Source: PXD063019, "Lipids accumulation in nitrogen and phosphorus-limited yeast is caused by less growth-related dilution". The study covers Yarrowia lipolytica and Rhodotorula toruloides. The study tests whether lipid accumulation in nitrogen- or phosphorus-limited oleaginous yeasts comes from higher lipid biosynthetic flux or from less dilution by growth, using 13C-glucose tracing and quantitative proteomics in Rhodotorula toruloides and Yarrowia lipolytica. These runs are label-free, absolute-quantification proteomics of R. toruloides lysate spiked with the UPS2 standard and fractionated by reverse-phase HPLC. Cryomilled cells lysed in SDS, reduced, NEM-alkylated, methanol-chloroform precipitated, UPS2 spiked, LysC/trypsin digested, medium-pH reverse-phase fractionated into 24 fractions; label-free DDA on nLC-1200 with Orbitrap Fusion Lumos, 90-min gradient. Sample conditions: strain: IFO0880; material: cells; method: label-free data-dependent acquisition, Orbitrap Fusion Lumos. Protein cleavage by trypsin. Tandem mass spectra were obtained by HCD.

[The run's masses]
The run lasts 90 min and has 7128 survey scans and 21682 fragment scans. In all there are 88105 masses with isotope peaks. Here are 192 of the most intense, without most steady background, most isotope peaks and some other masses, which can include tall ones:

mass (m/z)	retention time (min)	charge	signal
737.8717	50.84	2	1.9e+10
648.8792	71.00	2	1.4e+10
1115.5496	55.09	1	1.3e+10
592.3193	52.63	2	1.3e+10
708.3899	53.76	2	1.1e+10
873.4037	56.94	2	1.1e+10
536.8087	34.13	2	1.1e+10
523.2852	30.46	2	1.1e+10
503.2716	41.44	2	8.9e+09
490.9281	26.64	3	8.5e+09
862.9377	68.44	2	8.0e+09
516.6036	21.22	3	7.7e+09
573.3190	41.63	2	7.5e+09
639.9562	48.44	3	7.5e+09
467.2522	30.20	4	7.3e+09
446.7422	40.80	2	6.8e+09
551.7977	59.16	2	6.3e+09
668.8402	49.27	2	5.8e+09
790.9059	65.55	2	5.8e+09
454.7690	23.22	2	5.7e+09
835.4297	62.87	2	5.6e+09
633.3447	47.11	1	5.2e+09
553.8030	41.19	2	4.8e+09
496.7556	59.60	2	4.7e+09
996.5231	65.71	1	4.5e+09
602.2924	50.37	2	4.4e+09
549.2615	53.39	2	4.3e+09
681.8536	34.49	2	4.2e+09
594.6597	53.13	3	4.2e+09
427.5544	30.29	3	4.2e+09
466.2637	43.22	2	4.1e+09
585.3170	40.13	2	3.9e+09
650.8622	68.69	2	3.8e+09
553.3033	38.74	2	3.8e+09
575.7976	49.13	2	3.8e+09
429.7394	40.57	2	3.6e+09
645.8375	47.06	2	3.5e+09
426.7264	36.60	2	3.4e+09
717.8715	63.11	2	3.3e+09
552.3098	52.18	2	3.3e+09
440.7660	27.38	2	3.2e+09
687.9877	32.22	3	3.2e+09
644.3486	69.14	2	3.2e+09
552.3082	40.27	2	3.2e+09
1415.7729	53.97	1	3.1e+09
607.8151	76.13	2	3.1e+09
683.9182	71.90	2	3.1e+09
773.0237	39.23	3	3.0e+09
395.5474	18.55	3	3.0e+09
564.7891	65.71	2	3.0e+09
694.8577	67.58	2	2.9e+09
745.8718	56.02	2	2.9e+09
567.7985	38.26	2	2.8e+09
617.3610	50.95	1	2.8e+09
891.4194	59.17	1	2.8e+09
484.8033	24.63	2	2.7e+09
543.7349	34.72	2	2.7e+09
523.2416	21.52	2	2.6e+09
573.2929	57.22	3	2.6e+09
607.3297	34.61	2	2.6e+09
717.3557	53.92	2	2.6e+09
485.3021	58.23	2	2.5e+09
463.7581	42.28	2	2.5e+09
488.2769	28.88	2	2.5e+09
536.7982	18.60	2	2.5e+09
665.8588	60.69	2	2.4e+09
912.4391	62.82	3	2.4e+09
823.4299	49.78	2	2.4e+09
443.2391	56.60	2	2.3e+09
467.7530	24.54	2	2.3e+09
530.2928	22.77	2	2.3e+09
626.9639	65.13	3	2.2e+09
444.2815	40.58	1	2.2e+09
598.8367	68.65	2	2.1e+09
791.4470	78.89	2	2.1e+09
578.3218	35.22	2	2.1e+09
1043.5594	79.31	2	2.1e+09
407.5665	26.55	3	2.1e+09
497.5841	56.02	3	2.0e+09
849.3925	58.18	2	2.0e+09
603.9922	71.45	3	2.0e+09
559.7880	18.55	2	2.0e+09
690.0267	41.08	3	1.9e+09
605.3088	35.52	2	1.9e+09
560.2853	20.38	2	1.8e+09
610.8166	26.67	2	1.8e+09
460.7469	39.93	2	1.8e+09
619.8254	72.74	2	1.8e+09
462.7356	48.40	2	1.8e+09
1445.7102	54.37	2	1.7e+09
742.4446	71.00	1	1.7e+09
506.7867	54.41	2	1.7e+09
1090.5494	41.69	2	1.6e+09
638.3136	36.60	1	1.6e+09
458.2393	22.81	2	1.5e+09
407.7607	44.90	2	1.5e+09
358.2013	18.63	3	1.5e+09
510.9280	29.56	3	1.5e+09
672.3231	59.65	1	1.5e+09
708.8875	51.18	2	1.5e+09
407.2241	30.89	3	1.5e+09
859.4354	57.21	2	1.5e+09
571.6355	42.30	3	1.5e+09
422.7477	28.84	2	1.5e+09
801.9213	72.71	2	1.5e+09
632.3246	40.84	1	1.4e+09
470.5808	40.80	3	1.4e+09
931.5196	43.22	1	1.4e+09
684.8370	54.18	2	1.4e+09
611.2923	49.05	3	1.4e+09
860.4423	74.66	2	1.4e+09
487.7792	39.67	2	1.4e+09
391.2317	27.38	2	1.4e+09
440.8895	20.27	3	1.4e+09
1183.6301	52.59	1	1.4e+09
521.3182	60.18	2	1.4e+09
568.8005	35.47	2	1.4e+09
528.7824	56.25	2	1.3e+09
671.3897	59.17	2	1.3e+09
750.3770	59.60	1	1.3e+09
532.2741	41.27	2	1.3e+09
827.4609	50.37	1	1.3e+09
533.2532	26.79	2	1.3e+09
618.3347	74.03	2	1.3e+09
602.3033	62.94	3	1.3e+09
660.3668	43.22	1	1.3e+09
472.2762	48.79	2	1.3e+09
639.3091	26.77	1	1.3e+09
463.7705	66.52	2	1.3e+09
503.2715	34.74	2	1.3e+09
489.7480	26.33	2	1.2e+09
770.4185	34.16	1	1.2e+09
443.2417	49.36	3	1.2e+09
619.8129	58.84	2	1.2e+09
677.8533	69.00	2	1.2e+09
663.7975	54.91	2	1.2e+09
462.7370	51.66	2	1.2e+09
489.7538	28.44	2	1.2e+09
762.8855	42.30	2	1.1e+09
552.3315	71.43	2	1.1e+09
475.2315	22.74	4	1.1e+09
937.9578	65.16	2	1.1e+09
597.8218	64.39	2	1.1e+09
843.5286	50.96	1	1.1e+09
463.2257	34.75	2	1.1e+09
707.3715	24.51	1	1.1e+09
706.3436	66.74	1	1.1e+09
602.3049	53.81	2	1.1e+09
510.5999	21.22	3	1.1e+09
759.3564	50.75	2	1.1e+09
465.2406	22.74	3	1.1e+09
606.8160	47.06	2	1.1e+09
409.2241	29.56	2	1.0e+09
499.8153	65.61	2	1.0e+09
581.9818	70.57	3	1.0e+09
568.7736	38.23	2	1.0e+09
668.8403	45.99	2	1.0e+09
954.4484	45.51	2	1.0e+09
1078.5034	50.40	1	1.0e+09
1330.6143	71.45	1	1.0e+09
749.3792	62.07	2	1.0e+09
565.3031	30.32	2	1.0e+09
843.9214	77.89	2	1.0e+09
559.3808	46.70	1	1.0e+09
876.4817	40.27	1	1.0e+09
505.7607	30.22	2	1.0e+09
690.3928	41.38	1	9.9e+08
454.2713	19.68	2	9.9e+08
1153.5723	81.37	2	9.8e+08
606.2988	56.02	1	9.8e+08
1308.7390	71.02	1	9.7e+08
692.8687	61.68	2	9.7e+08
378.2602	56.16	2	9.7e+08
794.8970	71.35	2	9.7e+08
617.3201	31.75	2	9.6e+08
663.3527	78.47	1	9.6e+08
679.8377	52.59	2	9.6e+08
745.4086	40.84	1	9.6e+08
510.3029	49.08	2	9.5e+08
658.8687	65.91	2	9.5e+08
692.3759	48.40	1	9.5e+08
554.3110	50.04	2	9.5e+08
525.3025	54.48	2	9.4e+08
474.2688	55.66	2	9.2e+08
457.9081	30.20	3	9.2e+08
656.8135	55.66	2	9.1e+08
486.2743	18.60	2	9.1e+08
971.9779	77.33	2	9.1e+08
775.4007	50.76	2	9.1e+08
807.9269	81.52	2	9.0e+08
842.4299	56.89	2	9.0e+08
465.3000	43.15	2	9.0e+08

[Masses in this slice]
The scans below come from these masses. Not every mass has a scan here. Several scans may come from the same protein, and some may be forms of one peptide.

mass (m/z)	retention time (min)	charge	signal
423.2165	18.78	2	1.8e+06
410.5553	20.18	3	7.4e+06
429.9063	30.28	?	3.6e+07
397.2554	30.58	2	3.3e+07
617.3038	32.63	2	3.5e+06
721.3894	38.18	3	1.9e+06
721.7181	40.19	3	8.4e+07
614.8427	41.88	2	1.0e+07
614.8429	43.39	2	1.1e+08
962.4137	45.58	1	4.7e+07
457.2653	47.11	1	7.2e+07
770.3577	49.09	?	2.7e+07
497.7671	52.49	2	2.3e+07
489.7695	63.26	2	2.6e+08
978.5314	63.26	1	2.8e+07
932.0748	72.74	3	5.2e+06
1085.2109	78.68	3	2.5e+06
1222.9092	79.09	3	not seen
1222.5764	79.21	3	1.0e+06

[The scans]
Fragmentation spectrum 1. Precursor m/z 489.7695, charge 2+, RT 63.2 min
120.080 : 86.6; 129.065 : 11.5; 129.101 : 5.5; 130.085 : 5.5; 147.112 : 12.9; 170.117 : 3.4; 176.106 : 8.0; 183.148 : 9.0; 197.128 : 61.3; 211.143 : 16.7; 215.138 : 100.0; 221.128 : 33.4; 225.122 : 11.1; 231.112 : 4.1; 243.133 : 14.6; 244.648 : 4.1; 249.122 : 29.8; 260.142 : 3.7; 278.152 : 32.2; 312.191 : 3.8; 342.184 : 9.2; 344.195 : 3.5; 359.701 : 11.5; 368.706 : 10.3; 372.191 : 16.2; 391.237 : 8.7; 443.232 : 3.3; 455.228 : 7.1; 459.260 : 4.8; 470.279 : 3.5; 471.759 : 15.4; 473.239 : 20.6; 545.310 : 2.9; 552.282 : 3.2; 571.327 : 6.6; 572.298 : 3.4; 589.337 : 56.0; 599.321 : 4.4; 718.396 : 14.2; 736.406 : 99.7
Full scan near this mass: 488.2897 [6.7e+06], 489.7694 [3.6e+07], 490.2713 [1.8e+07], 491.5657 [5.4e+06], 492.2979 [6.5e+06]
Peaks accounted for:
immonium F: 120.08
y1-H2O: 129.10
y1-NH3: 130.09
y1: 147.11
internal-PL-CO: 183.15
internal-PL: 211.14
a2: 215.14
internal-FT-CO: 221.13
b2-H2O: 225.12
internal-FT-H2O: 231.11
b2: 243.13
y4++: 244.65
internal-FT: 249.12
y2-H2O: 260.14
y2: 278.15
internal-TPL: 312.19
internal-PLM: 342.18
y6-H2O++: 359.70
y6++: 368.71
b3-H2O: 372.19
y3: 391.24
internal-TPLM: 443.23
internal-IFTP: 459.26
y4-H2O: 470.28
b4-H2O: 473.24
y5-H2O: 571.33
y5: 589.34
y6-H2O: 718.40
y6: 736.41
Hits:
- EIFTPLMK (confidence 99%)
Source protein: Mannose-6-phosphate isomerase (FGENESH: predicted gene_1.213, A0A0K3C6T1)

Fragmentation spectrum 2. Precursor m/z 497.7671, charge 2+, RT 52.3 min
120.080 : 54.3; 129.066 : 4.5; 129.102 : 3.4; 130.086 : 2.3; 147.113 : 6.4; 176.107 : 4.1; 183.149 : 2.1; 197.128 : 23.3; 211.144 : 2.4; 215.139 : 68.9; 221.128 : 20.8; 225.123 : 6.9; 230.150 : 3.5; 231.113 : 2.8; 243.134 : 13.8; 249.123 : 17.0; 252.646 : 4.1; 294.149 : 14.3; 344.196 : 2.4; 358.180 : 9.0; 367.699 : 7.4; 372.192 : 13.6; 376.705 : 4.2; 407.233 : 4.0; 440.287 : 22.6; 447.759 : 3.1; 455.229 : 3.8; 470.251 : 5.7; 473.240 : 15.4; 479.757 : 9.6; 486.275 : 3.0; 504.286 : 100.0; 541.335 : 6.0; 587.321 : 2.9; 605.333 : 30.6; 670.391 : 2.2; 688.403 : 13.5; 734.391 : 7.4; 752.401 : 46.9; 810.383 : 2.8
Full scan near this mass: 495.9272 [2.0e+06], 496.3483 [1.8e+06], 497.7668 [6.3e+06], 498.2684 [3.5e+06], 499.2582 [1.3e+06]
Relative to scan 1, this peptide measures about 16.00 Da heavier. The peaks in common include scan 1's b2 and y1. Moved by the same mass, divided by the ion's charge: that scan's y2 to 294.15, y3 to 407.23, y4++ to 252.65, y5 to 605.33, y6 to 752.40.
Peaks accounted for:
immonium F: 120.08
y1-H2O: 129.10
y1-NH3: 130.09
y1: 147.11
internal-PL-CO: 183.15
internal-PL: 211.14
a2: 215.14
internal-FT-CO: 221.13
b2-H2O: 225.12
y2-CH4SO: 230.15
internal-FT-H2O: 231.11
b2: 243.13
internal-FT: 249.12
y4++: 252.65
y2: 294.15
internal-PLM[Oxidation]: 358.18
y6-H2O++: 367.70
b3-H2O: 372.19
y6++: 376.71
y3: 407.23
y4-CH4SO: 440.29
b4-H2O: 473.24
y4-H2O: 486.28
y4: 504.29
y5-CH4SO: 541.34
y5-H2O: 587.32
y5: 605.33
y6-CH4SO: 688.40
y6-H2O: 734.39
y6: 752.40
Hits:
- EIFTPLM[Oxidation]K (confidence 99%)
Source protein: Mannose-6-phosphate isomerase (FGENESH: predicted gene_1.213, A0A0K3C6T1)

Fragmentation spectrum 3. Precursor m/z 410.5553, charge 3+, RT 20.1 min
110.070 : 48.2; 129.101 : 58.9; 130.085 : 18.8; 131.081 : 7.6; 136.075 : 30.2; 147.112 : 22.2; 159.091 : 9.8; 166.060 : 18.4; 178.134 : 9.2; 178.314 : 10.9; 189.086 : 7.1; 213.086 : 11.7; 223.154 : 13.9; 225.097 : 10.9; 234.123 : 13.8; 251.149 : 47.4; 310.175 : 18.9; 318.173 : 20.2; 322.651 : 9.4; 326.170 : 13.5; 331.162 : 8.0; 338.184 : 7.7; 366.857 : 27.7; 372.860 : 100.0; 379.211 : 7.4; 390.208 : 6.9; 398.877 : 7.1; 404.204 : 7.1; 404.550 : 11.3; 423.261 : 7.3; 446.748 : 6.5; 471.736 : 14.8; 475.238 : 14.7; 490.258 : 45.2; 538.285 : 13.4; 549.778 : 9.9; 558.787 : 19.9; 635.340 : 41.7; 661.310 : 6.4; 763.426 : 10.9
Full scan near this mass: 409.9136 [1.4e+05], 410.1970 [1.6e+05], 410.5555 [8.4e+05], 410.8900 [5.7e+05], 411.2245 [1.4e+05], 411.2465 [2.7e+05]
Peaks accounted for:
immonium H: 110.07
y1-H2O: 129.10
y1-NH3: 130.09
immonium Y: 136.08
y1: 147.11
internal-PD: 213.09
a2: 223.15
internal-HS: 225.10
b2: 251.15
y2: 310.18
y5++: 318.17
internal-PDI: 326.17
b3: 338.18
y9+++: 372.86
b7++: 404.20
precursor-H2O+++: 404.55
y3: 423.26
y7++: 446.75
y8++: 490.26
y4: 538.29
y9-H2O++: 549.78
y9++: 558.79
y5: 635.34
y6: 763.43
Hits:
- LHSEKPDIYK (confidence 99%)
Source protein: Mannose-6-phosphate isomerase (FGENESH: predicted gene_1.213, A0A0K3C6T1)

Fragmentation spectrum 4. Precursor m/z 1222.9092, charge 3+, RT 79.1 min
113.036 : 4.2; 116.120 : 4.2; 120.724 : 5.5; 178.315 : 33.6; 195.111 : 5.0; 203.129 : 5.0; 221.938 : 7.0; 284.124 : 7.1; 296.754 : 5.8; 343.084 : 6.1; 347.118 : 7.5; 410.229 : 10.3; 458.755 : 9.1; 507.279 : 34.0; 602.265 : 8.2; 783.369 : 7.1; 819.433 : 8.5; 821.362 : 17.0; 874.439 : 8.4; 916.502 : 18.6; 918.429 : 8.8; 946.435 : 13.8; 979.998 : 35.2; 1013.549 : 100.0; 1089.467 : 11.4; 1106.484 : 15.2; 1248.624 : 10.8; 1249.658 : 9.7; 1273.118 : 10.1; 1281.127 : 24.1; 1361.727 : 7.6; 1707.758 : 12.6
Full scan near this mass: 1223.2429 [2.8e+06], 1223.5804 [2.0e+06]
Peaks accounted for:
y9++: 410.23
y10++: 458.76
y11++: 507.28
internal-PPM[Oxidation]PY: 602.27
y9: 819.43
b7: 821.36
y17-NH3++: 874.44
y10: 916.50
b8: 918.43
y19++: 980.00
y11: 1013.55
b10-NH3: 1089.47
b10: 1106.48
b15: 1707.76
Hits:
- FYAPPNMPGMPPM[Oxidation]PYPPQQFGQYPPPPPGAAGPR with an M+1 precursor (confidence 55%)
Source protein: Polyadenylate-binding protein (AAT19DRAFT_14549, A0A2T0A8G4), if the peptide is right

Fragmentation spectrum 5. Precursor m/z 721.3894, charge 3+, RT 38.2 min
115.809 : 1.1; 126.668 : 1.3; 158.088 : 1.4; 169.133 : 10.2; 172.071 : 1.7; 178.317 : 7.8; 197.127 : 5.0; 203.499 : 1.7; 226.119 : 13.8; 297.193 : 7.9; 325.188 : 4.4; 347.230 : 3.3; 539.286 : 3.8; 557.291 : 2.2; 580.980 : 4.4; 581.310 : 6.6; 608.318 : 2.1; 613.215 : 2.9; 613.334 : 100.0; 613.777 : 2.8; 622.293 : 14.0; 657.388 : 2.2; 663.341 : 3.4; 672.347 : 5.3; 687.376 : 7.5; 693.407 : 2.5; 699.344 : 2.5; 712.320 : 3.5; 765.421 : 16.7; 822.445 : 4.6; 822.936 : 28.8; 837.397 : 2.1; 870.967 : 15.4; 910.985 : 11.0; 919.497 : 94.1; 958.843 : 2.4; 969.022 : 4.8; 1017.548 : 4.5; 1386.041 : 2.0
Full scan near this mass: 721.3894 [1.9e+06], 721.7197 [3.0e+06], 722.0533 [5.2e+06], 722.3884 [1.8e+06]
Peaks accounted for:
internal-PV-CO: 169.13
internal-NG: 172.07
internal-PV: 197.13
b3: 226.12
a4: 297.19
b4: 325.19
y5-NH3: 608.32
b8-H2O: 672.35
y13++: 687.38
y15++: 765.42
y16++: 822.45
y17++: 870.97
y18-NH3++: 910.99
y18++: 919.50
y19++: 969.02
y20++: 1017.55
Hits:
- GAPVPPNGVPRPAAQAGQPPQR (confidence 90%)
Source protein: Polyadenylate-binding protein (AAT19DRAFT_14549, A0A2T0A8G4)

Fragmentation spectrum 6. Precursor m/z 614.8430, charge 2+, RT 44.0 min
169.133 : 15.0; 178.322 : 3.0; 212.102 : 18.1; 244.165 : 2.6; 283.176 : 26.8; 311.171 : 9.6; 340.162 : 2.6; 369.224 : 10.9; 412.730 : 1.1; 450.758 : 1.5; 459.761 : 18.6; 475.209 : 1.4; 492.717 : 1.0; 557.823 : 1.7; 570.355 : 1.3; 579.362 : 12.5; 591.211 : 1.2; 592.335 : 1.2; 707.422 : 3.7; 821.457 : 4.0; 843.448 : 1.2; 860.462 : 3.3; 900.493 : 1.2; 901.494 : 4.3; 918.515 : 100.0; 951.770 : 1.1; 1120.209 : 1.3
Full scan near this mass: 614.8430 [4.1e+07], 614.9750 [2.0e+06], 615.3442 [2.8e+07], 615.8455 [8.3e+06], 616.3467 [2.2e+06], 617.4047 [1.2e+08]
Peaks accounted for:
b3: 212.10
a4: 283.18
b4: 311.17
internal-PNGA: 340.16
y3: 369.22
y9++: 459.76
y11++: 557.82
y5: 579.36
y7: 707.42
y8: 821.46
b10: 860.46
y9-NH3: 901.49
y9: 918.52
Hits:
- GGPVPNGAPIPPR (confidence 99%)
Source protein: Polyadenylate-binding protein (AAT19DRAFT_14549, A0A2T0A8G4)

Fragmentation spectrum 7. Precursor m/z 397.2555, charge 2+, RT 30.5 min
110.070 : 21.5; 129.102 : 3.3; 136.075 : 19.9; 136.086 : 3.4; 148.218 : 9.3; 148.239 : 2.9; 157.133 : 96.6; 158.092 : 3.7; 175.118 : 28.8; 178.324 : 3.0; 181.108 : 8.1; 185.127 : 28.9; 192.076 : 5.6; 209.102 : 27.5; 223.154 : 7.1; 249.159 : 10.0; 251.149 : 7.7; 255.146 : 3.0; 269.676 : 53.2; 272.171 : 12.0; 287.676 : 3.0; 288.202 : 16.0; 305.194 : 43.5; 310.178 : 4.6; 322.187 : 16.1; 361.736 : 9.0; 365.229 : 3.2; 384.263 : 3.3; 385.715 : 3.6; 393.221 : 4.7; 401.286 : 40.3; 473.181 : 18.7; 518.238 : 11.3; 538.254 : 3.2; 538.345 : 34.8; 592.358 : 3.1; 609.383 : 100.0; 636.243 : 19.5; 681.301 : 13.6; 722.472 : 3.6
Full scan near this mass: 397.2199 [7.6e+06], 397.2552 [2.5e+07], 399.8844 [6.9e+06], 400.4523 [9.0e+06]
Peaks accounted for:
immonium H: 110.07
a2: 157.13
y1-NH3: 158.09
y1: 175.12
internal-AH-CO: 181.11
b2: 185.13
internal-AH: 209.10
internal-HL-CO: 223.15
internal-HL: 251.15
y4++: 269.68
y2: 288.20
y5++: 305.19
internal-LAH: 322.19
y6++: 361.74
a4: 365.23
y3-NH3: 384.26
b4: 393.22
y3: 401.29
y4: 538.35
y5-NH3: 592.36
y5: 609.38
y6: 722.47
Hits:
- ALAHLIR (confidence 65%)
- AIAHILR (confidence 30%)
These differ only by I and L, which have the same mass.
Source protein: Tetratricopeptide repeat containing protein (AAT19DRAFT_8846, A0A2T0AID9)

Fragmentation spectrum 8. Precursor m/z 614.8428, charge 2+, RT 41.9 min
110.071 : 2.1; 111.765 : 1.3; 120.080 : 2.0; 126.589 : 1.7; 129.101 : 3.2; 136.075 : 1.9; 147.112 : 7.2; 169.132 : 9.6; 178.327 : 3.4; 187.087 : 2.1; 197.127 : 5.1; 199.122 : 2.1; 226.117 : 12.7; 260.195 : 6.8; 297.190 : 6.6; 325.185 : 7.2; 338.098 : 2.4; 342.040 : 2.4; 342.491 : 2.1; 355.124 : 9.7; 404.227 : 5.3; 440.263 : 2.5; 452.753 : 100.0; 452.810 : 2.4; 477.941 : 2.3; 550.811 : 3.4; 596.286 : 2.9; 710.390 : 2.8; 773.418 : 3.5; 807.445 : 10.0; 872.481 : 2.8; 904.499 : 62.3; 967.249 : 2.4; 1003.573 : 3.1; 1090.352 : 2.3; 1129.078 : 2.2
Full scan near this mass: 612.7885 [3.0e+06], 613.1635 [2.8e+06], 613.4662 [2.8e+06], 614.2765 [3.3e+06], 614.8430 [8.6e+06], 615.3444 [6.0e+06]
Relative to scan 5, the neutral mass is about 933.48 Da lighter. Recurring here: that scan's b3 and b4. Shifted by that mass, divided by the ion's charge: that scan's y17++ to 404.23 (y8++ here), y18++ to 452.75 (y9++ here), y20++ to 550.81 (y11++ here).
Peaks accounted for:
internal-PV-CO: 169.13
internal-PV: 197.13
b3: 226.12
a4: 297.19
b4: 325.19
y8++: 404.23
y4: 440.26
y9++: 452.75
y11++: 550.81
y7: 710.39
y8: 807.45
y9: 904.50
y10: 1003.57
Hits:
- GAPVPPNGVPRPA (confidence 99%)
Source protein: Polyadenylate-binding protein (AAT19DRAFT_14549, A0A2T0A8G4)

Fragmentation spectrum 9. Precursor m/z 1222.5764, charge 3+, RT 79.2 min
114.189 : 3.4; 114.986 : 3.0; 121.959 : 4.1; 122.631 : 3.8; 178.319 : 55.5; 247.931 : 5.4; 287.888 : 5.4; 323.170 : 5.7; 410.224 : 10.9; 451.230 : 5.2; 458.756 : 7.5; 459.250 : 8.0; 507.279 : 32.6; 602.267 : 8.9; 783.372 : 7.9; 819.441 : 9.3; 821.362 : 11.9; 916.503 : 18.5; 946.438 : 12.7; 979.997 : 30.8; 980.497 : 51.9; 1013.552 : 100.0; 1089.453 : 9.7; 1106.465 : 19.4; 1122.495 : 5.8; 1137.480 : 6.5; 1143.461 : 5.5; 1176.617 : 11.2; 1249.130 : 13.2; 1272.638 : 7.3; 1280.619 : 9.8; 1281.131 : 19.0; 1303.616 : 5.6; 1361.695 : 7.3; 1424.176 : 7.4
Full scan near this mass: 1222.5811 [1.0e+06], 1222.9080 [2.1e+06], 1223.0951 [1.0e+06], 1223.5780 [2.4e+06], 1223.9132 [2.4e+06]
Peaks accounted for:
internal-PPQ: 323.17
y9++: 410.22
internal-PPQQ: 451.23
y10++: 458.76
y11++: 507.28
internal-PPM[Oxidation]PY: 602.27
y9: 819.44
b7: 821.36
y10: 916.50
y19++: 980.00
y19++ iso1: 980.50
y11: 1013.55
b10-NH3: 1089.45
b10: 1106.47
y12: 1176.62
y24++: 1280.62
y24++ iso1: 1281.13
y14: 1361.70
Hits:
- FYAPPNMPGMPPM[Oxidation]PYPPQQFGQYPPPPPGAAGPR (confidence 60%)
Source protein: Polyadenylate-binding protein (AAT19DRAFT_14549, A0A2T0A8G4), if the peptide is right

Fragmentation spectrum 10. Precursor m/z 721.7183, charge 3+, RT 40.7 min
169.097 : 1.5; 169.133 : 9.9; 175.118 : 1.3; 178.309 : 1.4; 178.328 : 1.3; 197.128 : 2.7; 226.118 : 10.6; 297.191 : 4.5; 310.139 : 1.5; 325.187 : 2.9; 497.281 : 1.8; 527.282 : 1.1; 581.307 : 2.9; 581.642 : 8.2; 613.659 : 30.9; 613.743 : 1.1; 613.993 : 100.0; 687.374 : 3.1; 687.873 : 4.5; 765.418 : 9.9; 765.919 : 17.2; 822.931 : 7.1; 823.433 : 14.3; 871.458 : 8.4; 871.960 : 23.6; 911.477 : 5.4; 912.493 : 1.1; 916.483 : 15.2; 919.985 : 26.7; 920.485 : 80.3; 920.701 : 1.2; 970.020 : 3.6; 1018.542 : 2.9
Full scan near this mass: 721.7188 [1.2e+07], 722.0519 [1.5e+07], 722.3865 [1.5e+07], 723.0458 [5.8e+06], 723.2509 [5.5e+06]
Peaks accounted for:
y1: 175.12
b3: 226.12
a4: 297.19
b4: 325.19
y4: 497.28
y13++: 687.37
y13++ iso1: 687.87
y15++: 765.42
y15++ iso1: 765.92
y16++: 822.93
y17++: 871.46
y18-NH3++: 911.48
y18++: 919.99
Hits:
- GAPVPPN[Deamidated]GVPRPAAQAGQPPQR (confidence 40%)
Source protein: Polyadenylate-binding protein (AAT19DRAFT_14549, A0A2T0A8G4), if the peptide is right

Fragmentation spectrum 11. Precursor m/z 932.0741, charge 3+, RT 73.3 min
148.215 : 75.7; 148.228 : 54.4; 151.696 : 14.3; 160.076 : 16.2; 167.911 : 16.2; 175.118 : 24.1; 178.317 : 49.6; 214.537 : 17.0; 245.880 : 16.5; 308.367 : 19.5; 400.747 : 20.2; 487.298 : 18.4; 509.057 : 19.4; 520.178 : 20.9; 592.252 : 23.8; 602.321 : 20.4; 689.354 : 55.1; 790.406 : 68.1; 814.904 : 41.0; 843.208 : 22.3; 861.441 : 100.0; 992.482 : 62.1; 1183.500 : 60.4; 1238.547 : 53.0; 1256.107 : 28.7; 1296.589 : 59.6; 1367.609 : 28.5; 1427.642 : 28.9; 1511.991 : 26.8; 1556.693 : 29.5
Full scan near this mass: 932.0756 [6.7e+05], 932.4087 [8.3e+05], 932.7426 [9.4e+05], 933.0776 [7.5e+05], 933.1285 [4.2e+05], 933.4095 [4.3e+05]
Peaks accounted for:
y1: 175.12
y4: 487.30
b11++: 592.25
y5: 602.32
y6: 689.35
y7: 790.41
y8: 861.44
y9: 992.48
b11: 1183.50
b12: 1296.59
Hits:
- ANEPHAYLDGDIM[Oxidation]EC[Nethylmaleimide]MATSDNVVR with an M+2 precursor (confidence 80%)
- ANEPHAYLDGDIMEC[Nethylmaleimide]M[Oxidation]ATSDNVVR with an M+2 precursor (confidence 5%)
Positional isomers that this scan does not fully resolve.
Source protein: Mannose-6-phosphate isomerase (FGENESH: predicted gene_1.213, A0A0K3C6T1)

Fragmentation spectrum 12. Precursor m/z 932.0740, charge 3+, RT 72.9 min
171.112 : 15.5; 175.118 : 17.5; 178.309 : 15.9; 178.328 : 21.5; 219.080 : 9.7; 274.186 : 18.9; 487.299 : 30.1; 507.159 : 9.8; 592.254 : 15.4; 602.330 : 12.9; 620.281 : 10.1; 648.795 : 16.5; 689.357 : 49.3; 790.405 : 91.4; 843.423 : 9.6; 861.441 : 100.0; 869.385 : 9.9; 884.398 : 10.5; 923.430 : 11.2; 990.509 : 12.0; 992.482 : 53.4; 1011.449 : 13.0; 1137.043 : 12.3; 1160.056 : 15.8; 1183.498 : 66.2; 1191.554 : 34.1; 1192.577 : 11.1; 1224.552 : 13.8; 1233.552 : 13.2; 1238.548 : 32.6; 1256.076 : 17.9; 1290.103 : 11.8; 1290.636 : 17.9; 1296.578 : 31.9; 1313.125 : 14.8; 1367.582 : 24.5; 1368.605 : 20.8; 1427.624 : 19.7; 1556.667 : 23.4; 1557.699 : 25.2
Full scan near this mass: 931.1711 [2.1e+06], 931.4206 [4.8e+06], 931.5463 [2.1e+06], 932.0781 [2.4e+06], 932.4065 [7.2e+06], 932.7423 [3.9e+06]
Peaks accounted for:
y1: 175.12
y2: 274.19
y4: 487.30
b11++: 592.25
y5: 602.33
b6: 620.28
b12++: 648.80
y6: 689.36
y7: 790.41
y8-H2O: 843.42
y8: 861.44
y9: 992.48
b9: 1011.45
b11: 1183.50
b12: 1296.58
Hits:
- ANEPHAYLDGDIM[Oxidation]EC[Nethylmaleimide]MATSDNVVR with an M+2 precursor (confidence 65%)
- ANEPHAYLDGDIMEC[Nethylmaleimide]M[Oxidation]ATSDNVVR with an M+2 precursor (confidence 35%)
Positional isomers that this scan does not fully resolve.
Source protein: Mannose-6-phosphate isomerase (FGENESH: predicted gene_1.213, A0A0K3C6T1)

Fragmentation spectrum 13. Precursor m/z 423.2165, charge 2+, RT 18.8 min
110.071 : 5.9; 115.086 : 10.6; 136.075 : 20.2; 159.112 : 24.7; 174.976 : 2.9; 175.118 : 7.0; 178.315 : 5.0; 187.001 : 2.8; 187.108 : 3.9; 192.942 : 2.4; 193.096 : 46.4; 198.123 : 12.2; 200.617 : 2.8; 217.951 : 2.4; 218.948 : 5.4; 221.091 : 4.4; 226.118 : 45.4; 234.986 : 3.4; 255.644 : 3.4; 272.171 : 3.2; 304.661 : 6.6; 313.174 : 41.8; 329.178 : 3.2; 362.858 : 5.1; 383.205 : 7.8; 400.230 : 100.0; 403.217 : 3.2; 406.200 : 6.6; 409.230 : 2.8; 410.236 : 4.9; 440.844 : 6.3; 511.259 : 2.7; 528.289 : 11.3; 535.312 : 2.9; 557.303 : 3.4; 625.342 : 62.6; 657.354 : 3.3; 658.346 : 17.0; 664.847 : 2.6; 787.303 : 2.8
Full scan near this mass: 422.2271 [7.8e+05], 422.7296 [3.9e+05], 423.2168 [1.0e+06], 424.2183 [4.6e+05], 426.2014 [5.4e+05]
Peaks accounted for:
immonium Y: 136.08
y1: 175.12
a2: 193.10
internal-PQ-CO: 198.12
y4++: 200.62
b2: 221.09
internal-PQ: 226.12
y6-NH3++: 304.66
y6++: 313.17
y4-NH3: 383.21
y4: 400.23
y5-NH3: 511.26
y5: 528.29
y6: 625.34
Hits:
- GYPQPGAR (confidence 95%)
Source protein: Polyadenylate-binding protein (AAT19DRAFT_14549, A0A2T0A8G4)

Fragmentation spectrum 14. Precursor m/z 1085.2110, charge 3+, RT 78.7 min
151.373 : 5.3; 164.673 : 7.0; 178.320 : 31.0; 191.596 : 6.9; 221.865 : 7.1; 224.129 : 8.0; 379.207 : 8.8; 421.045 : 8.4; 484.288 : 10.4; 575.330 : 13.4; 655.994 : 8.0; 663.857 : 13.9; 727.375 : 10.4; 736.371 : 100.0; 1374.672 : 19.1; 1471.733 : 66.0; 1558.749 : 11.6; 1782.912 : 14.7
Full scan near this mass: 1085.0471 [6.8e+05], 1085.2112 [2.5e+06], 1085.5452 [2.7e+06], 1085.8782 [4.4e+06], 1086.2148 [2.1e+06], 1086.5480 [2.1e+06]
Peaks accounted for:
y3: 379.21
b4: 484.29
y5: 575.33
b12-H2O++: 663.86
y13-H2O++: 727.38
y13++: 736.37
y12: 1374.67
y13: 1471.73
y14: 1558.75
b16: 1782.91
Hits:
- LRDVPTLTSM[Oxidation]LTYTSSPPSEQIMNPVGFR (confidence 60%)
Source protein: Mannose-6-phosphate isomerase (FGENESH: predicted gene_1.213, A0A0K3C6T1), if the peptide is right

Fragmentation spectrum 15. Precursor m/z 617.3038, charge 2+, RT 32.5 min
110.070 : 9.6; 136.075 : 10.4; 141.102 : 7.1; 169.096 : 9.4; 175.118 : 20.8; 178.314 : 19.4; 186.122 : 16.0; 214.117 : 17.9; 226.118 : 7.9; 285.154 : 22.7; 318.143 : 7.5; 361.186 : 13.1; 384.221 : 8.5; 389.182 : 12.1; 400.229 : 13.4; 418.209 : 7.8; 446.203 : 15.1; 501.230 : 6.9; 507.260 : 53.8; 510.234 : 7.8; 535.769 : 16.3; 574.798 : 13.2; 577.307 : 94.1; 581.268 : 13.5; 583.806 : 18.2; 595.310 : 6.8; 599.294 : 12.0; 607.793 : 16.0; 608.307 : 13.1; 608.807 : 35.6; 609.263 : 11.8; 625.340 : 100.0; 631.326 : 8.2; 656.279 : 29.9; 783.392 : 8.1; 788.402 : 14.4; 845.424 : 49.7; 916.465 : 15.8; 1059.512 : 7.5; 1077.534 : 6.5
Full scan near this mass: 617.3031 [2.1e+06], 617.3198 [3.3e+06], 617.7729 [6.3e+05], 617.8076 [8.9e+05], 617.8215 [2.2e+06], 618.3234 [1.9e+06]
Compared with scan 13, the neutral mass is about 388.17 Da heavier. Shared peaks include scan 13's y1, y4 and y6. Shifted by that mass, divided by the ion's charge: scan 13's b2 to 609.26 (b6 here), y5 to 916.47 (y9 here), y6++ to 507.26 (y10++ here).
Peaks accounted for:
immonium Y: 136.08
internal-PA-CO: 141.10
internal-PA: 169.10
y1: 175.12
internal-PQ: 226.12
b3: 318.14
a4: 361.19
b4: 389.18
y4: 400.23
a5: 418.21
b5: 446.20
y10++: 507.26
y11++: 535.77
a6: 581.27
b6: 609.26
y6: 625.34
y7: 788.40
y8: 845.42
y9: 916.47
Hits:
- YGPAGYPQPGAR (confidence 99%)
Source protein: Polyadenylate-binding protein (AAT19DRAFT_14549, A0A2T0A8G4)

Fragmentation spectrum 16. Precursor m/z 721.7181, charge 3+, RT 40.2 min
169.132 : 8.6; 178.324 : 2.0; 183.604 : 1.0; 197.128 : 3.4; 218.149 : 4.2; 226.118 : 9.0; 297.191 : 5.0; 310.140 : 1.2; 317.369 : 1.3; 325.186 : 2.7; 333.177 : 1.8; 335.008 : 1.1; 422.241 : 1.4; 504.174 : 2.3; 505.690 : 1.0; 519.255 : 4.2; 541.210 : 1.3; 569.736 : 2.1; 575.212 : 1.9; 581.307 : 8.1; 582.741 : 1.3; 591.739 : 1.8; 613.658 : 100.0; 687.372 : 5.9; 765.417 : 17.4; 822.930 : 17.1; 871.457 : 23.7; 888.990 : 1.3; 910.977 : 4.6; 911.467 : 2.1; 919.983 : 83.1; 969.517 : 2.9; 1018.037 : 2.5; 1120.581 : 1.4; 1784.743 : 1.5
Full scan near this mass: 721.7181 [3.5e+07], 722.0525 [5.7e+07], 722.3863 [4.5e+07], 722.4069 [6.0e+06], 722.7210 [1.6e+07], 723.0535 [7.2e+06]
Against scan 5, this peptide measures about 0.99 Da heavier. Recurring here: that scan's b3, b4, y13++ and y15++. Moved by the same mass, divided by the ion's charge: scan 5's y16++ to 822.93, y17++ to 871.46, y18++ to 919.98, y19++ to 969.52, y20++ to 1018.04.
Peaks accounted for:
internal-PV-CO: 169.13
internal-PV: 197.13
b3: 226.12
a4: 297.19
internal-PPN[Deamidated]: 310.14
b4: 325.19
b5: 422.24
y13++: 687.37
y15++: 765.42
y16++: 822.93
y17++: 871.46
y18-NH3++: 911.47
y18++: 919.98
y19++: 969.52
y20++: 1018.04
y11: 1120.58
Hits:
- GAPVPPN[Deamidated]GVPRPAAQAGQPPQR (confidence 90%)
Source protein: Polyadenylate-binding protein (AAT19DRAFT_14549, A0A2T0A8G4)

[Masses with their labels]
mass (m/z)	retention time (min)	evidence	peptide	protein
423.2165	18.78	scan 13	GYPQPGAR	Polyadenylate-binding protein (A0A2T0A8G4)
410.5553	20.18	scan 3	LHSEKPDIYK	Mannose-6-phosphate isomerase (A0A0K3C6T1)
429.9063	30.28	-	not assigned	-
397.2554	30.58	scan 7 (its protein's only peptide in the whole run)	ALAHLIR (I or L uncertain)	Tetratricopeptide repeat containing protein (A0A2T0AID9) (rests on one peptide)
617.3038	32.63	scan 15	YGPAGYPQPGAR	Polyadenylate-binding protein (A0A2T0A8G4)
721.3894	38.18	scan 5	GAPVPPNGVPRPAAQAGQPPQR	Polyadenylate-binding protein (A0A2T0A8G4)
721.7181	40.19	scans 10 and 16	GAPVPPN[Deamidated]GVPRPAAQAGQPPQR	Polyadenylate-binding protein (A0A2T0A8G4)
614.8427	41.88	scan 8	GAPVPPNGVPRPA	Polyadenylate-binding protein (A0A2T0A8G4)
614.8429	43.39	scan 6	GGPVPNGAPIPPR	Polyadenylate-binding protein (A0A2T0A8G4)
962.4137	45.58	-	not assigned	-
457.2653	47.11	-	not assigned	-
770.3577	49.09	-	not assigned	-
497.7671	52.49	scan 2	EIFTPLM[Oxidation]K	Mannose-6-phosphate isomerase (A0A0K3C6T1)
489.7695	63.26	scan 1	EIFTPLMK	Mannose-6-phosphate isomerase (A0A0K3C6T1)
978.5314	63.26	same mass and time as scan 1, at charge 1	EIFTPLMK	Mannose-6-phosphate isomerase (A0A0K3C6T1)
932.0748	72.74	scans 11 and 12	ANEPHAYLDGDIM[Oxidation]EC[Nethylmaleimide]MATSDNVVR with an M+2 precursor (site uncertain)	Mannose-6-phosphate isomerase (A0A0K3C6T1)
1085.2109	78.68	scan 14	LRDVPTLTSM[Oxidation]LTYTSSPPSEQIMNPVGFR (uncertain)	Mannose-6-phosphate isomerase (A0A0K3C6T1), if the peptide is right
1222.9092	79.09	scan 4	FYAPPNMPGMPPM[Oxidation]PYPPQQFGQYPPPPPGAAGPR with an M+1 precursor (uncertain)	Polyadenylate-binding protein (A0A2T0A8G4), if the peptide is right
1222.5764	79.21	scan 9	FYAPPNMPGMPPM[Oxidation]PYPPQQFGQYPPPPPGAAGPR (uncertain)	Polyadenylate-binding protein (A0A2T0A8G4), if the peptide is right

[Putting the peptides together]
- Scans 1, 2, 3, 11 and 12: 3 peptides of Mannose-6-phosphate isomerase (FGENESH: predicted gene_1.213, A0A0K3C6T1). These scans cover residues 118-127, 199-206 and 272-295 of its 425 residues. Scan 14 may belong here too.
- Scans 5, 6, 8, 13, 15 and 16: 5 peptides of Polyadenylate-binding protein (AAT19DRAFT_14549, A0A2T0A8G4). These scans cover residues 476-487 and 567-601 of its 715 residues. Scans 4, 9 and 10 may belong here too.